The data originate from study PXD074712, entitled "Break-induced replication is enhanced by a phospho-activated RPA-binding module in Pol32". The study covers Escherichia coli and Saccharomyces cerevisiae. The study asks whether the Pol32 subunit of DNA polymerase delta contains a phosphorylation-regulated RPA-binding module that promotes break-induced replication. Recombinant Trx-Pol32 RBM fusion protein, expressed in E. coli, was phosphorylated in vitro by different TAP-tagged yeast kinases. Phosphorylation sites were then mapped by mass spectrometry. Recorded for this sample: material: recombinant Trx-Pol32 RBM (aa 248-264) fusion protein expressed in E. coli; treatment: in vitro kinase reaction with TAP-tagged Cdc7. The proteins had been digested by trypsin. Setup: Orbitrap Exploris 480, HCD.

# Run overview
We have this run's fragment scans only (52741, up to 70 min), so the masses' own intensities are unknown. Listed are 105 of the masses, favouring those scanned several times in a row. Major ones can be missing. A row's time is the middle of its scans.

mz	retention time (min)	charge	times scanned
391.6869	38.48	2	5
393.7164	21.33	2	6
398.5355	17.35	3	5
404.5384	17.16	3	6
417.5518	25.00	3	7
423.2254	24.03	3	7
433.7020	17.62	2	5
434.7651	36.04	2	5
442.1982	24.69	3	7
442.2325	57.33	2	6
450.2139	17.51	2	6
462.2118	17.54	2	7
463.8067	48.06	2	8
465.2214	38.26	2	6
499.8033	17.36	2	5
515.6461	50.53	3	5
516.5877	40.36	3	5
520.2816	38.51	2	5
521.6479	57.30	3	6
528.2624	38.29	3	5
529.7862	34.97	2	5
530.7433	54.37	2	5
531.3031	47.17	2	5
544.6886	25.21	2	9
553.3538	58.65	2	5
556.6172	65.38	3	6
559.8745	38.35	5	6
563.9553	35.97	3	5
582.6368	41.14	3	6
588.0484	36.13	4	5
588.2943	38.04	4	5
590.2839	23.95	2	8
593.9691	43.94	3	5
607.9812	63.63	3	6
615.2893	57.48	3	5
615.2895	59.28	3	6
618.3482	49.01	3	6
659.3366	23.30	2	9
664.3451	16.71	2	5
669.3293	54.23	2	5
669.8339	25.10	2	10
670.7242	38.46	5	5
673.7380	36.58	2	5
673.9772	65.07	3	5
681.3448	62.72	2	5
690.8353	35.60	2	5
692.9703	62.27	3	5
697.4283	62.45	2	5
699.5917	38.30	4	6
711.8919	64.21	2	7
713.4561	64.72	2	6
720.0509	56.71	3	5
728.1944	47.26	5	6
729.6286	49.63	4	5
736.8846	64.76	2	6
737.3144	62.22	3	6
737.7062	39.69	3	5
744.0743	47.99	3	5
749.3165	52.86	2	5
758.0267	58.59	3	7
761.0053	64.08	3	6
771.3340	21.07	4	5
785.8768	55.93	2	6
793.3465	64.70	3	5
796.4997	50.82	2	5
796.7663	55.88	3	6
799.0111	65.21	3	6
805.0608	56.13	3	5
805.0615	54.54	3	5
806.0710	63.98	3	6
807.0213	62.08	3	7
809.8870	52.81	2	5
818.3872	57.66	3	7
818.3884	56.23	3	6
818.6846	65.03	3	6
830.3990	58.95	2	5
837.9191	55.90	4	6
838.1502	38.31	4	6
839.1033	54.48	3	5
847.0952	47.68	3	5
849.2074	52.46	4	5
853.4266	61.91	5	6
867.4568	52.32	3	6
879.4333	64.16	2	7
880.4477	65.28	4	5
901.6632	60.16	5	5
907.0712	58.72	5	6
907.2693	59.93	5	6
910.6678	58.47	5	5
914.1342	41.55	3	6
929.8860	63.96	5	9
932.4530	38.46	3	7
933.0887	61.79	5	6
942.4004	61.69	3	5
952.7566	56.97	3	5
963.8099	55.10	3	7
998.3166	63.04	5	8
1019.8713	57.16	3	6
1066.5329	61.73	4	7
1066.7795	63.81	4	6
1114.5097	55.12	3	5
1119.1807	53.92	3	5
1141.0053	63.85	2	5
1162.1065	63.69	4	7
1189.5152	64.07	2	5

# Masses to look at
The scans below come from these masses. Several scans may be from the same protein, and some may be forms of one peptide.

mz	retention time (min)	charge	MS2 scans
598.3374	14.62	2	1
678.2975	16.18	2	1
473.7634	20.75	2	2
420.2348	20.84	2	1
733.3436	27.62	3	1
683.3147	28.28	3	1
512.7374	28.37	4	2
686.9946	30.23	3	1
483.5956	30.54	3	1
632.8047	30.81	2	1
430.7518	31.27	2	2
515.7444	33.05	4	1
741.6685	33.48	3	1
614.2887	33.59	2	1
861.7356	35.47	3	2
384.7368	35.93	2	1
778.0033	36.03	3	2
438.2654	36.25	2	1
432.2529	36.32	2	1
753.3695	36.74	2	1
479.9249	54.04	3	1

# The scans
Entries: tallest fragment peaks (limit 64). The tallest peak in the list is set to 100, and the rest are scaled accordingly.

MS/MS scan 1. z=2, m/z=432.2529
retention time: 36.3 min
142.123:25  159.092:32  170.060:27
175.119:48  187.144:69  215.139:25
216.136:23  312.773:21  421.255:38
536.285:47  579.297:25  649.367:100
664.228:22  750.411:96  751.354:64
Top candidate: ITIDFVR
Confidence: high, 99%
What each peak is:
m/z 175.119: y1
m/z 187.144: a2
m/z 215.139: b2
m/z 421.255: y3
m/z 536.285: y4
m/z 649.367: y5
m/z 750.411: y6

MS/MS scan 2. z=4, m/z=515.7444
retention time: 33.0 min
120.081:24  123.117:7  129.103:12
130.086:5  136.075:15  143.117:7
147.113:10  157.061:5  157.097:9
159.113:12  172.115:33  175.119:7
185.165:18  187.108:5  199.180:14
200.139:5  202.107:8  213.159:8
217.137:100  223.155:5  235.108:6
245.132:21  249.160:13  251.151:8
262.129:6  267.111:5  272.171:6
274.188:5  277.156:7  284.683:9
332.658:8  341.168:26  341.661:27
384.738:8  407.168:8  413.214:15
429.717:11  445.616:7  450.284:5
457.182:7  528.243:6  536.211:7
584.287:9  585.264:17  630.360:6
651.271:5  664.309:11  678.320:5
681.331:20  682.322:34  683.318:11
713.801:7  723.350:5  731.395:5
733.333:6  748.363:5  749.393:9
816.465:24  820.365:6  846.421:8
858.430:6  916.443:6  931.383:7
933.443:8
Top candidate: MIIYLHGFDSNSPGN[+0.9840]HEK
Confidence: fairly high, 85%
What each peak is:
m/z 120.081: imm(F)
m/z 129.103: y1-18
m/z 130.086: y1-17
m/z 136.075: imm(Y)
m/z 147.113: y1
m/z 217.137: a2
m/z 245.132: b2
m/z 332.658: y6-18(2+)
m/z 341.661: y6(2+)
m/z 407.168: internal PGN[+0.9840]H
m/z 413.214: y3
m/z 457.182: internal HGFD
m/z 528.243: y4
m/z 536.211: internal PGN[+0.9840]HE
m/z 585.264: y5
m/z 664.309: y6-18
m/z 682.322: y6
m/z 713.801: y13(2+)

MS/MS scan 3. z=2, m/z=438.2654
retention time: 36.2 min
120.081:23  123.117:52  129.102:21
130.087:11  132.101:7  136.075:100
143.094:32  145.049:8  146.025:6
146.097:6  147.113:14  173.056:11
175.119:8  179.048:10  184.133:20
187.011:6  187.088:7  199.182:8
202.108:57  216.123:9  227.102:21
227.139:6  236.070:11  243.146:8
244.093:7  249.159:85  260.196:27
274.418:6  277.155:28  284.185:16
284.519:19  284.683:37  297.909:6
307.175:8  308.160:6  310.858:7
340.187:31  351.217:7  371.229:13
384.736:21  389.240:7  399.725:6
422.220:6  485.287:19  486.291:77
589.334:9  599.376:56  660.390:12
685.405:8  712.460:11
Top candidate: YIIPELK
Confidence: high, 98%
What each peak is:
m/z 129.102: y1-18
m/z 130.087: y1-17
m/z 136.075: imm(Y)
m/z 147.113: y1
m/z 227.102: internal PE
m/z 249.159: a2
m/z 260.196: y2
m/z 277.155: b2
m/z 340.187: internal IPE
m/z 371.229: y3-18
m/z 389.240: y3
m/z 486.291: y4
m/z 599.376: y5
m/z 712.460: y6

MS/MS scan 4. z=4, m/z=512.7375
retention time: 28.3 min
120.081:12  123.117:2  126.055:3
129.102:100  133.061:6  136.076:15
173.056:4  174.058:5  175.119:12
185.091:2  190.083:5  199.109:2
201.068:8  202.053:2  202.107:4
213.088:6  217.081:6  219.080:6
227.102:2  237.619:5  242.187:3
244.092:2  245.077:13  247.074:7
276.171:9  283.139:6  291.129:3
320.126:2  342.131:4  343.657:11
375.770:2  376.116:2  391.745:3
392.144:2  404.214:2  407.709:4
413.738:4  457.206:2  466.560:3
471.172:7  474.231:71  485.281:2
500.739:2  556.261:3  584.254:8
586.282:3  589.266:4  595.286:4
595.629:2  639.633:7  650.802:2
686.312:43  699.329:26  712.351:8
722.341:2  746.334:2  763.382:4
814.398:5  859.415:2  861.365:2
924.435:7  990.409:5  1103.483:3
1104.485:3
Top candidate: MDEFKPEDELKPDPSDR
Confidence: high, 99%
What each peak is:
m/z 120.081: imm(F)
m/z 175.119: y1
m/z 185.091: internal PS
m/z 199.109: internal PE-28
m/z 213.088: internal PD
m/z 217.081: internal DE-28
m/z 219.080: a2
m/z 227.102: internal PE
m/z 237.619: y4(2+)
m/z 242.187: internal LK
m/z 245.077: internal DE
m/z 247.074: b2
m/z 276.171: internal FK
m/z 342.131: internal PED
m/z 343.657: y6(2+)
m/z 376.116: b3
m/z 392.144: internal DEF
m/z 407.709: y7(2+)
m/z 457.206: y4-17
m/z 466.560: y12(3+)
m/z 471.172: internal PEDE
m/z 474.231: y4
m/z 584.254: internal PEDEL
m/z 586.282: y10(2+)
m/z 639.633: y16(3+)
m/z 650.802: y11(2+)
m/z 686.312: y6
m/z 699.329: y12(2+)
m/z 712.351: internal PEDELK
m/z 763.382: y13(2+)
m/z 814.398: y7

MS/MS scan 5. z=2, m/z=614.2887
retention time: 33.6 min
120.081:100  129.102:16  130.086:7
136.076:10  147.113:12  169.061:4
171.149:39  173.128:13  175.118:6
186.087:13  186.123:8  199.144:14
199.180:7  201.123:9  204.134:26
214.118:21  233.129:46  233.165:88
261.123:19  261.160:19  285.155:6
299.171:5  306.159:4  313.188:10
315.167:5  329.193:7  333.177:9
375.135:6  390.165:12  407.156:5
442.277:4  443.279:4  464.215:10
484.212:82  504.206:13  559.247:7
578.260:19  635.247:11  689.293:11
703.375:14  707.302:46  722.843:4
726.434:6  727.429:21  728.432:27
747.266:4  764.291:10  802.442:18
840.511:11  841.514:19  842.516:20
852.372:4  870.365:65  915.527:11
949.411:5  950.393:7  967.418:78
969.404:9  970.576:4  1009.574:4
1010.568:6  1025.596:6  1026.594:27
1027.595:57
Top candidate: LFPYENMEGK
Confidence: high, 99%
What each peak is:
m/z 120.081: imm(F)
m/z 129.102: y1-18
m/z 130.086: y1-17
m/z 136.076: imm(Y)
m/z 147.113: y1
m/z 186.123: y2-18
m/z 204.134: y2
m/z 233.129: internal PY-28
m/z 233.165: a2
m/z 261.123: internal PY
m/z 261.160: b2
m/z 315.167: y3-18
m/z 333.177: y3
m/z 375.135: internal ENM
m/z 390.165: internal PYE
m/z 407.156: internal YEN
m/z 464.215: y4
m/z 484.212: y8(2+)
m/z 504.206: internal PYEN
m/z 578.260: y5
m/z 635.247: internal PYENM
m/z 689.293: y6-18
m/z 707.302: y6
m/z 764.291: internal PYENME
m/z 870.365: y7
m/z 949.411: y8-18
m/z 950.393: y8-17
m/z 967.418: y8

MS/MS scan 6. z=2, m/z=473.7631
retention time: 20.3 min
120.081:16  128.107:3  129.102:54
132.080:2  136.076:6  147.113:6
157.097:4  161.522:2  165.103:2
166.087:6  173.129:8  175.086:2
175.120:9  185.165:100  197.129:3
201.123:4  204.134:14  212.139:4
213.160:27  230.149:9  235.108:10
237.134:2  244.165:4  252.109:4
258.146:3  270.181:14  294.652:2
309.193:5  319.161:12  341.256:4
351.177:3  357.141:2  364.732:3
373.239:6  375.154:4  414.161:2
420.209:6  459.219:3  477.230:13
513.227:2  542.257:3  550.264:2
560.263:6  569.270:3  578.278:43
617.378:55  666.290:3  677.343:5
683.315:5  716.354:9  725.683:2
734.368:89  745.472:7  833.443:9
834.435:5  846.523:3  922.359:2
Top candidate: LVGVTGTN[+0.9840]GK
Confidence: high, 99%
What each peak is:
m/z 129.102: y1-18
m/z 147.113: y1
m/z 157.097: internal VG
m/z 173.129: internal VT-28
m/z 185.165: a2
m/z 201.123: internal VT
m/z 204.134: y2
m/z 213.160: b2
m/z 258.146: internal GVT
m/z 270.181: b3
m/z 319.161: y3
m/z 375.154: internal TGTN[+0.9840]
m/z 420.209: y4
m/z 459.219: y5-18
m/z 477.230: y5
m/z 560.263: y6-18
m/z 578.278: y6
m/z 677.343: y7
m/z 716.354: y8-18
m/z 734.368: y8
m/z 833.443: y9

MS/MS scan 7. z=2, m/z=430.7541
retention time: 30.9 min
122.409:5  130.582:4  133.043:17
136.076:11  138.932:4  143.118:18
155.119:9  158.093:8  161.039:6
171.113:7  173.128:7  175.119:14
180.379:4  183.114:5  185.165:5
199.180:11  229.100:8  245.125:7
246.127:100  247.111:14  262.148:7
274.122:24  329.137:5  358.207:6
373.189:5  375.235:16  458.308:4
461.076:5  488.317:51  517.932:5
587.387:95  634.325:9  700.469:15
Top candidate: C[+57.0215]LVILSR
Confidence: high, 99%
What each peak is:
m/z 133.043: a1
m/z 158.093: y1-17
m/z 175.119: y1
m/z 245.125: y2-17
m/z 246.127: a2
m/z 262.148: y2
m/z 274.122: b2
m/z 358.207: y3-17
m/z 373.189: b3
m/z 375.235: y3
m/z 488.317: y4
m/z 587.387: y5
m/z 700.469: y6

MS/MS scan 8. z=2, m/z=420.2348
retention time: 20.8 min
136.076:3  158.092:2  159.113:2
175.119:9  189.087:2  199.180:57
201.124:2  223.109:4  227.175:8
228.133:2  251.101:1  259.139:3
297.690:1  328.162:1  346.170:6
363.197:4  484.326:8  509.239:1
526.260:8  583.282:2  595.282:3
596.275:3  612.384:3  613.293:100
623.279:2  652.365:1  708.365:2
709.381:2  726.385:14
Top candidate: LISYSTR
Confidence: high, 99%
What each peak is:
m/z 136.076: imm(Y)
m/z 158.092: y1-17
m/z 175.119: y1
m/z 189.087: internal ST
m/z 199.180: a2
m/z 201.124: internal IS
m/z 223.109: internal SY-28
m/z 227.175: b2
m/z 251.101: internal SY
m/z 259.139: y2-17
m/z 346.170: y3-17
m/z 363.197: y3
m/z 509.239: y4-17
m/z 526.260: y4
m/z 595.282: y5-18
m/z 613.293: y5
m/z 708.365: y6-18

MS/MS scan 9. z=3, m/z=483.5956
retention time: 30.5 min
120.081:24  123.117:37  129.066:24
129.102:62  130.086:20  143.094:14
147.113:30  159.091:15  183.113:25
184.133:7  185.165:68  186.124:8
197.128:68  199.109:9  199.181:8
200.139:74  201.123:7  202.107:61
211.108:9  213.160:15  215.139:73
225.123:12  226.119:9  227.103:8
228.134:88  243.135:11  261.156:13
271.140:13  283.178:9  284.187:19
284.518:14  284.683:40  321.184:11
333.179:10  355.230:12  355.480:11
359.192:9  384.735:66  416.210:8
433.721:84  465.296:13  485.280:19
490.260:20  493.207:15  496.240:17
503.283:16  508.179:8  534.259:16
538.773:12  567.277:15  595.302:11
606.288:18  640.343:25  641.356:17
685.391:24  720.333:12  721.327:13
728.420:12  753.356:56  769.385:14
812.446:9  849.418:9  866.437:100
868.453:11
Top candidate: EILNLPEHELNK
Confidence: high, 99%
What each peak is:
m/z 129.102: y1-18
m/z 130.086: y1-17
m/z 147.113: y1
m/z 215.139: a2
m/z 225.123: b2-18
m/z 243.135: b2
m/z 261.156: y2
m/z 433.721: y7(2+)
m/z 490.260: y8(2+)
m/z 493.207: internal PEHE
m/z 503.283: y4
m/z 538.773: y9-17(2+)
m/z 606.288: internal PEHEL
m/z 640.343: y5
m/z 720.333: internal PEHELN
m/z 769.385: y6
m/z 849.418: y7-17
m/z 866.437: y7
Likely co-fragmented peptide: VIWAYGEK, charge 2, m/z 483.26; its peaks: b2 213.160, y3 333.179, y4 496.240, y5 567.277, y6 753.356

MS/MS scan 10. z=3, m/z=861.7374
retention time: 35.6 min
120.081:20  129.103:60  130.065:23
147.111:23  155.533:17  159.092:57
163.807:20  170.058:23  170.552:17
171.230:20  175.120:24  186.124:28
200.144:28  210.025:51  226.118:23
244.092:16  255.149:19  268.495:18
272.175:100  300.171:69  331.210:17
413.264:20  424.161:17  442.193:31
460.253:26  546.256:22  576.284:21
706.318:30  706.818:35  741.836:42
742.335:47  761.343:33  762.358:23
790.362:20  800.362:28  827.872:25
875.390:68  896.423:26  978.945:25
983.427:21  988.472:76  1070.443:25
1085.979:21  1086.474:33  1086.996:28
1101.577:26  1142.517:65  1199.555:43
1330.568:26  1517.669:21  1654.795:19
Top candidate: WLLYSEHHC[+57.0215]GQAIINADDEVGR
Confidence: high, 99%
What each peak is:
m/z 159.092: imm(W)
m/z 175.120: y1
m/z 272.175: a2
m/z 300.171: b2
m/z 331.210: y3
m/z 460.253: y4
m/z 706.318: b11(2+)
m/z 706.818: b11(2+)+i
m/z 741.836: b12(2+)
m/z 742.335: b12(2+)+i
m/z 761.343: y7
m/z 827.872: y15(2+)
m/z 875.390: y8
m/z 896.423: y16(2+)
m/z 988.472: y9
m/z 1085.979: y19(2+)
m/z 1086.474: y19(2+)+i
m/z 1142.517: y20(2+)

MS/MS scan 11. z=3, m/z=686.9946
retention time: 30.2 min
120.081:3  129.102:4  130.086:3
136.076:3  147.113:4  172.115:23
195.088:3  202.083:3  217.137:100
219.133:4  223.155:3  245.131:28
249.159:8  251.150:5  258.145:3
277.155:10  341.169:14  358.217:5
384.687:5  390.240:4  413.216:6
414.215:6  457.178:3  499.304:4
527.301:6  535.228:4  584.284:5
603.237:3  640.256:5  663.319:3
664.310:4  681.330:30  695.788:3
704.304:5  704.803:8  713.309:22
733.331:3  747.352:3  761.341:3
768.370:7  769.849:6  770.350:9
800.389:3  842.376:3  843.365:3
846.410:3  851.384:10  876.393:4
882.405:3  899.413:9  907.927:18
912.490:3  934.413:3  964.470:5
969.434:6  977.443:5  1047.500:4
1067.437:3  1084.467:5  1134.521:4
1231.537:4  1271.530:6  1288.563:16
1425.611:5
Compared with scan 2, the neutral mass is about 0.99 Da lighter. Recurring here: that scan's b2, y1 and y3. Moved by the same mass, divided by the ion's charge: that scan's y5 to 584.284, y6 to 681.330, y6(2+) to 341.169, y13(2+) to 713.309.
Top candidate: MIIYLHGFDSNSPGNHEK
Confidence: high, 99%
What each peak is:
m/z 120.081: imm(F)
m/z 129.102: y1-18
m/z 130.086: y1-17
m/z 136.076: imm(Y)
m/z 147.113: y1
m/z 195.088: internal HG
m/z 202.083: internal SN
m/z 217.137: a2
m/z 223.155: internal LH-28
m/z 245.131: b2
m/z 249.159: internal IY-28
m/z 251.150: internal LH
m/z 258.145: y2-18
m/z 277.155: internal IY
m/z 341.169: y6(2+)
m/z 358.217: b3
m/z 384.687: y7(2+)
m/z 390.240: internal IIY
m/z 413.216: y3
m/z 414.215: internal YLH
m/z 527.301: internal IYLH
m/z 535.228: internal PGNHE
m/z 584.284: y5
m/z 663.319: y6-18
m/z 664.310: y6-17
m/z 681.330: y6
m/z 704.304: y13-18(2+)
m/z 704.803: y13-17(2+)
m/z 713.309: y13(2+)
m/z 761.341: y14-17(2+)
m/z 768.370: y7
m/z 769.849: y14(2+)
m/z 770.350: y14(2+)+i
m/z 842.376: y15-18(2+)
m/z 851.384: y15(2+)
m/z 882.405: y8
m/z 899.413: y16-17(2+)
m/z 907.927: y16(2+)
m/z 964.470: y17(2+)
m/z 969.434: y9
m/z 1067.437: y10-17
m/z 1084.467: y10
m/z 1231.537: y11
m/z 1271.530: y12-17
m/z 1288.563: y12
m/z 1425.611: y13

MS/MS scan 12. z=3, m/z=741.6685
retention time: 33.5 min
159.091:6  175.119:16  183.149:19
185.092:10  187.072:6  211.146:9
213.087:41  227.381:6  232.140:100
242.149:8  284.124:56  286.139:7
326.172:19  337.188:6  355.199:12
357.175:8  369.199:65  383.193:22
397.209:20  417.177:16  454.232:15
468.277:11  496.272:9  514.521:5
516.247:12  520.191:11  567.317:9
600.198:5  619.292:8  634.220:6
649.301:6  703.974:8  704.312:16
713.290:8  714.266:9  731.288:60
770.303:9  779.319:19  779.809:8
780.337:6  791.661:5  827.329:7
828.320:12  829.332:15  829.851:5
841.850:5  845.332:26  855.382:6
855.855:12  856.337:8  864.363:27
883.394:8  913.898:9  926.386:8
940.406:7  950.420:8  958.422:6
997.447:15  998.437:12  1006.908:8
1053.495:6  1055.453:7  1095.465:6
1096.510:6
Top candidate: LPDAVAVSMEDHINPNC[+47.9847]HGR
Confidence: fairly high, 90%
What each peak is:
m/z 175.119: y1
m/z 183.149: a2
m/z 185.092: internal PD-28
m/z 187.072: internal DA
m/z 211.146: b2
m/z 213.087: internal PD
m/z 232.140: y2
m/z 242.149: internal AVA
m/z 284.124: internal PDA
m/z 286.139: internal DAV
m/z 326.172: b3
m/z 357.175: internal DAVA
m/z 369.199: y3
m/z 383.193: internal PDAV
m/z 397.209: b4
m/z 454.232: internal PDAVA
m/z 496.272: b5
m/z 520.191: y4
m/z 567.317: b6
m/z 703.974: y19(3+)
m/z 704.312: y19(3+)+i
m/z 714.266: y6-17
m/z 731.288: y6
m/z 770.303: y13-18(2+)
m/z 779.319: y13(2+)
m/z 828.320: y7-17
m/z 845.332: y7
m/z 855.855: y15-17(2+)
m/z 864.363: y15(2+)
m/z 913.898: y16(2+)
m/z 940.406: y17-18(2+)
m/z 958.422: y8
m/z 1055.453: y19(2+)
m/z 1095.465: y9

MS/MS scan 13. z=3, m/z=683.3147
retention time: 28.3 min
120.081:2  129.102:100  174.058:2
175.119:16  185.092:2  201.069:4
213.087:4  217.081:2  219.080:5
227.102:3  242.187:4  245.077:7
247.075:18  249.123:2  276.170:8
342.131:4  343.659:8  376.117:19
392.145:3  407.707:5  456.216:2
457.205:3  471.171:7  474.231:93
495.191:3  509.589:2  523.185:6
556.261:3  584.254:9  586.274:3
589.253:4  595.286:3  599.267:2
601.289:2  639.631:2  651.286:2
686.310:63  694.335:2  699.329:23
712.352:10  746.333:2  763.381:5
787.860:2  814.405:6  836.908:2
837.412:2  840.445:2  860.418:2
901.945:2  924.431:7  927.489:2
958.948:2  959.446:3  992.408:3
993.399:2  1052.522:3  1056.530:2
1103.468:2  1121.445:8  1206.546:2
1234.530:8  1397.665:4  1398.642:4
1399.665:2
The same neutral mass as scan 4, in a different charge state and at about the same time. Shared peaks include that scan's y4, y6, y6(2+), y7, y7(2+), y12(2+), y13(2+) and y16(3+).
Top candidate: MDEFKPEDELKPDPSDR
Confidence: high, 99%
What each peak is:
m/z 120.081: imm(F)
m/z 175.119: y1
m/z 185.092: internal PS
m/z 213.087: internal PD
m/z 217.081: internal DE-28
m/z 219.080: a2
m/z 227.102: internal PE
m/z 242.187: internal LK
m/z 245.077: internal DE
m/z 247.075: b2
m/z 276.170: internal FK
m/z 342.131: internal PED
m/z 343.659: y6(2+)
m/z 376.117: b3
m/z 392.145: internal DEF
m/z 407.707: y7(2+)
m/z 456.216: y4-18
m/z 457.205: y4-17
m/z 471.171: internal PEDE
m/z 474.231: y4
m/z 495.191: a4
m/z 523.185: b4
m/z 584.254: internal PEDEL
m/z 589.253: y5
m/z 601.289: y15(3+)
m/z 639.631: y16(3+)
m/z 651.286: b5
m/z 686.310: y6
m/z 699.329: y12(2+)
m/z 712.352: internal PEDELK
m/z 763.381: y13(2+)
m/z 787.860: b13(2+)
m/z 814.405: y7
m/z 836.908: y14(2+)
m/z 837.412: y14(2+)+i
m/z 927.489: y8
m/z 958.948: y16(2+)
m/z 959.446: y16(2+)+i
m/z 992.408: b8
m/z 1056.530: y9
m/z 1121.445: b9
m/z 1234.530: b10
m/z 1397.665: y12

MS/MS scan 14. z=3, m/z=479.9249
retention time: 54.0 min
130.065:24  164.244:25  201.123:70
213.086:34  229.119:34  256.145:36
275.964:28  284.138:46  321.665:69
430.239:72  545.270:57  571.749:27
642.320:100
Top candidate: DLLAPWVPDAPSR picked at isotope +1
Confidence: fairly high, 90%
What each peak is:
m/z 201.123: a2
m/z 213.086: internal PD
m/z 229.119: b2
m/z 256.145: internal PW-28
m/z 284.138: internal PW
m/z 321.665: y6(2+)
m/z 430.239: y4
m/z 545.270: y5
m/z 642.320: y6

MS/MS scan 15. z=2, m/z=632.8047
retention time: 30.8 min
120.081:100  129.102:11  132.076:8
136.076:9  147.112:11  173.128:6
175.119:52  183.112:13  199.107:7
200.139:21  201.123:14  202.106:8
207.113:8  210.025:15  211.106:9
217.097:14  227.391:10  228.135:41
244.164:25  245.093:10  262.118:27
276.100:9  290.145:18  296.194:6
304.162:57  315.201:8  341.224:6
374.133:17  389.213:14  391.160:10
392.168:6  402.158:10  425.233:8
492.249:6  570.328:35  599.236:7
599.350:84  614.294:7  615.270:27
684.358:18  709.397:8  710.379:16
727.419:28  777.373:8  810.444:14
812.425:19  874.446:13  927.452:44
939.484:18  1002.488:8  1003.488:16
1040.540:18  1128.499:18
Top candidate: FNEM[+15.9949]QPIVDR
Confidence: high, 99%
What each peak is:
m/z 120.081: imm(F)
m/z 175.119: y1
m/z 245.093: b2-17
m/z 262.118: b2
m/z 276.100: internal M[+15.9949]Q
m/z 290.145: y2
m/z 374.133: b3-17
m/z 389.213: y3
m/z 391.160: b3
m/z 599.350: y5
m/z 709.397: y6-18
m/z 710.379: y6-17
m/z 810.444: y7-64
m/z 874.446: y7
m/z 939.484: y8-64
m/z 1003.488: y8

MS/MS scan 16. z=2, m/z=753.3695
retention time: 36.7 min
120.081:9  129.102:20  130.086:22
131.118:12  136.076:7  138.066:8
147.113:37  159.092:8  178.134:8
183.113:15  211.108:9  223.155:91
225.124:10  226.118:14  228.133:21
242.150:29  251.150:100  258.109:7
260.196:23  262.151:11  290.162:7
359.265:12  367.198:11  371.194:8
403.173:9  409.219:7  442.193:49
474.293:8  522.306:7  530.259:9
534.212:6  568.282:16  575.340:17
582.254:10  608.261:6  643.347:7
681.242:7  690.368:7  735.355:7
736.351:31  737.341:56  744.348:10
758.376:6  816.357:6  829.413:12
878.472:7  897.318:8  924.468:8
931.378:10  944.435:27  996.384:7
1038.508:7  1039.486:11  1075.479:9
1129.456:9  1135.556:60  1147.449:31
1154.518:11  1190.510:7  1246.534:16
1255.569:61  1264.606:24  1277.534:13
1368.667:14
Top candidate: IQEPC[+57.0215]NEILFSR
Confidence: fairly high, 90%
What each peak is:
m/z 120.081: imm(F)
m/z 225.124: b2-17
m/z 242.150: b2
m/z 262.151: y2
m/z 371.194: b3
m/z 409.219: y3
m/z 522.306: y4
m/z 568.282: y9(2+)
m/z 878.472: y7
m/z 1038.508: y8
m/z 1135.556: y9
m/z 1264.606: y10

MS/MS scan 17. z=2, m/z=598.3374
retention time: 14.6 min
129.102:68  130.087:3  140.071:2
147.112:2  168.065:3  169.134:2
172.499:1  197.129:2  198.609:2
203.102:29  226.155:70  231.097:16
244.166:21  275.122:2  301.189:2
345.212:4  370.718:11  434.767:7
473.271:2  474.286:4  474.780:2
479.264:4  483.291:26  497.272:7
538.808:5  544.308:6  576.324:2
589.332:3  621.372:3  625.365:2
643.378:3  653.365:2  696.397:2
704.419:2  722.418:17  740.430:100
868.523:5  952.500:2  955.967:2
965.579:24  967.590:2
Top candidate: TEPKPVAQTPK
Confidence: high, 99%
What each peak is:
m/z 129.102: y1-18
m/z 130.087: y1-17
m/z 147.112: y1
m/z 169.134: internal PV-28
m/z 197.129: internal PV
m/z 203.102: a2
m/z 226.155: y2-18
m/z 231.097: b2
m/z 244.166: y2
m/z 345.212: y3
m/z 370.718: y7(2+)
m/z 434.767: y8(2+)
m/z 473.271: y4
m/z 474.286: y9-18(2+)
m/z 474.780: y9-17(2+)
m/z 483.291: y9(2+)
m/z 497.272: internal PVAQT
m/z 538.808: y10-18(2+)
m/z 544.308: y5
m/z 589.332: parent-18(2+)
m/z 621.372: internal PKPVAQ
m/z 625.365: y6-18
m/z 643.378: y6
m/z 722.418: y7-18
m/z 740.430: y7
m/z 868.523: y8
m/z 952.500: b9
m/z 965.579: y9

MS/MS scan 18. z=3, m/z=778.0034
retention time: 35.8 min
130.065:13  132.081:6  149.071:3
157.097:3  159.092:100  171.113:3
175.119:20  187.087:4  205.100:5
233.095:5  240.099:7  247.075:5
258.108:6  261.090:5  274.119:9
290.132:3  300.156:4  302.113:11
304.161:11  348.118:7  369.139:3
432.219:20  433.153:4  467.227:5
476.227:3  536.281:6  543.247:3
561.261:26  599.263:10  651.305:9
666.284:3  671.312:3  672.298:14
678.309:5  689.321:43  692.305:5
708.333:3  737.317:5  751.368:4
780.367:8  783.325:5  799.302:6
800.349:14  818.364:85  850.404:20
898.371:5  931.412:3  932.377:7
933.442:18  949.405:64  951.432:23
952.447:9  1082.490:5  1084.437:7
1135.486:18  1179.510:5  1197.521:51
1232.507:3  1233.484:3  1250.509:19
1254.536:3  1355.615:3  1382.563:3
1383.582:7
Top candidate: IGEVHDGAATMDWMEQEQER
Confidence: high, 99%
What each peak is:
m/z 159.092: imm(W)
m/z 171.113: b2
m/z 175.119: y1
m/z 205.100: internal TM-28
m/z 233.095: internal TM
m/z 240.099: internal EQ-18
m/z 247.075: internal MD
m/z 258.108: internal EQ
m/z 261.090: internal ME
m/z 274.119: internal DW-28
m/z 300.156: b3
m/z 302.113: internal DW
m/z 304.161: y2
m/z 432.219: y3
m/z 433.153: internal MDW
m/z 467.227: b10-18(2+)
m/z 476.227: b10(2+)
m/z 536.281: b5
m/z 543.247: y4-18
m/z 561.261: y4
m/z 599.263: b12(2+)
m/z 651.305: b6
m/z 671.312: y5-18
m/z 672.298: y5-17
m/z 689.321: y5
m/z 692.305: b13(2+)
m/z 708.333: b7
m/z 800.349: y6-18
m/z 818.364: y6
m/z 850.404: b9
m/z 932.377: y7-17
m/z 933.442: b10-18
m/z 949.405: y7
m/z 1082.490: b11
m/z 1135.486: y8
m/z 1179.510: b12-18
m/z 1197.521: b12
m/z 1232.507: y9-18
m/z 1233.484: y9-17
m/z 1250.509: y9
m/z 1383.582: b13

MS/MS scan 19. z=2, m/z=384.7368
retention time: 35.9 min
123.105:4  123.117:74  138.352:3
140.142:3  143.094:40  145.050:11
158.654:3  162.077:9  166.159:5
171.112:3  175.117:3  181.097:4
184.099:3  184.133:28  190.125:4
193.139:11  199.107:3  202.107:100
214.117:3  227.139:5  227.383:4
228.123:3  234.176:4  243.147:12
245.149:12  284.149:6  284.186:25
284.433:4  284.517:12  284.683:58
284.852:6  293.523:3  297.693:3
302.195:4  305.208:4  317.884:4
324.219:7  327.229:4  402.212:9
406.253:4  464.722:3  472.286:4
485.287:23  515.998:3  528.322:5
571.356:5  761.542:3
Top candidate: no reliable match

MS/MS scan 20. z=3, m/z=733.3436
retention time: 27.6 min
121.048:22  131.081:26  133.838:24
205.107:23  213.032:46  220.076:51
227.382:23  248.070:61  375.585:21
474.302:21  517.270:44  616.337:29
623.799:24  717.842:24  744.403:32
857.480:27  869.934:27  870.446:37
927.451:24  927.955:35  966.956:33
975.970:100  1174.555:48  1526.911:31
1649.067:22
Top candidate: SC[+57.0215]PN[+0.9840]GAISHVDDSIQVNQQK
Confidence: fairly high, 90%
What each peak is:
m/z 220.076: a2
m/z 248.070: b2
m/z 517.270: y4
m/z 616.337: y5
m/z 744.403: y6
m/z 857.480: y7
m/z 869.934: y16(2+)
m/z 927.451: y17(2+)
m/z 927.955: y17(2+)+i
m/z 966.956: y18-18(2+)
m/z 975.970: y18(2+)
m/z 1174.555: y10

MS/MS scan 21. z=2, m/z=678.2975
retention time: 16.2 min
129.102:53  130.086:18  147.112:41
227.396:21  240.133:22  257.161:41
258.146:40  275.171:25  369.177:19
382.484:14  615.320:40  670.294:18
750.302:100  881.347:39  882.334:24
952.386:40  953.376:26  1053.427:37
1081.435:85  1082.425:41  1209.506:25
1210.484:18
Top candidate: REEYGDMAEQK
Confidence: high, 99%
What each peak is:
m/z 129.102: y1-18
m/z 130.086: y1-17
m/z 147.112: y1
m/z 257.161: y2-18
m/z 258.146: y2-17
m/z 275.171: y2
m/z 750.302: b6
m/z 881.347: b7
m/z 952.386: b8
m/z 1053.427: y9-17
m/z 1081.435: b9
m/z 1209.506: b10

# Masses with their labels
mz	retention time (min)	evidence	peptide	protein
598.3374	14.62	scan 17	TEPKPVAQTPK	damX
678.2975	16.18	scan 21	REEYGDMAEQK	sdaC
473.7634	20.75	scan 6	LVGVTGTN[+0.9840]GK	murE
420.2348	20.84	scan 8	LISYSTR	ycfP
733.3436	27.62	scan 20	SC[+57.0215]PN[+0.9840]GAISHVDDSIQVNQQK	aegA
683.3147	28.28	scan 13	MDEFKPEDELKPDPSDR	damX
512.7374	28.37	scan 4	MDEFKPEDELKPDPSDR	damX
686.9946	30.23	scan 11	MIIYLHGFDSNSPGNHEK	ycfP
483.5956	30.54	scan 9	EILNLPEHELNK	oppD
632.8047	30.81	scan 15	FNEM[+15.9949]QPIVDR	rpsT
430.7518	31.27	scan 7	C[+57.0215]LVILSR	ycfP
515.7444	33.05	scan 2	MIIYLHGFDSNSPGN[+0.9840]HEK	ycfP
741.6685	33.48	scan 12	LPDAVAVSMEDHINPNC[+47.9847]HGR	murE
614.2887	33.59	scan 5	LFPYENMEGK	ycfP
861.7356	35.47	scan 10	WLLYSEHHC[+57.0215]GQAIINADDEVGR	murE
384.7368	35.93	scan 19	unlabelled	-
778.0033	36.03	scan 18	IGEVHDGAATMDWMEQEQER	fusA
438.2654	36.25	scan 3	YIIPELK	mutS (or a close relative)
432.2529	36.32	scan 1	ITIDFVR	dnaA
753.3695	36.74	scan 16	IQEPC[+57.0215]NEILFSR	yhaM
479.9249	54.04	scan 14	DLLAPWVPDAPSR picked at isotope +1	murE

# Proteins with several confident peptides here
- Scans 2, 5, 7, 8 and 11: 4 peptides of UPF0227 protein YcfP (ycfP, P0A8E3). These scans cover residues 1-18, 31-37, 92-101 and 127-133 of its 180 residues.
- Scans 4, 13 and 17: 2 peptides of Cell division protein DamX (damX, Q8X826). These scans cover residues 1-17 and 274-284 of its 428 residues.
- Scans 6, 10, 12 and 14: 4 peptides of UDP-N-acetylmuramoyl-L-alanyl-D-glutamate--2,6-diaminopimelate ligase (murE, P22188). These scans cover residues 8-20, 111-120, 226-247 and 253-272 of its 495 residues.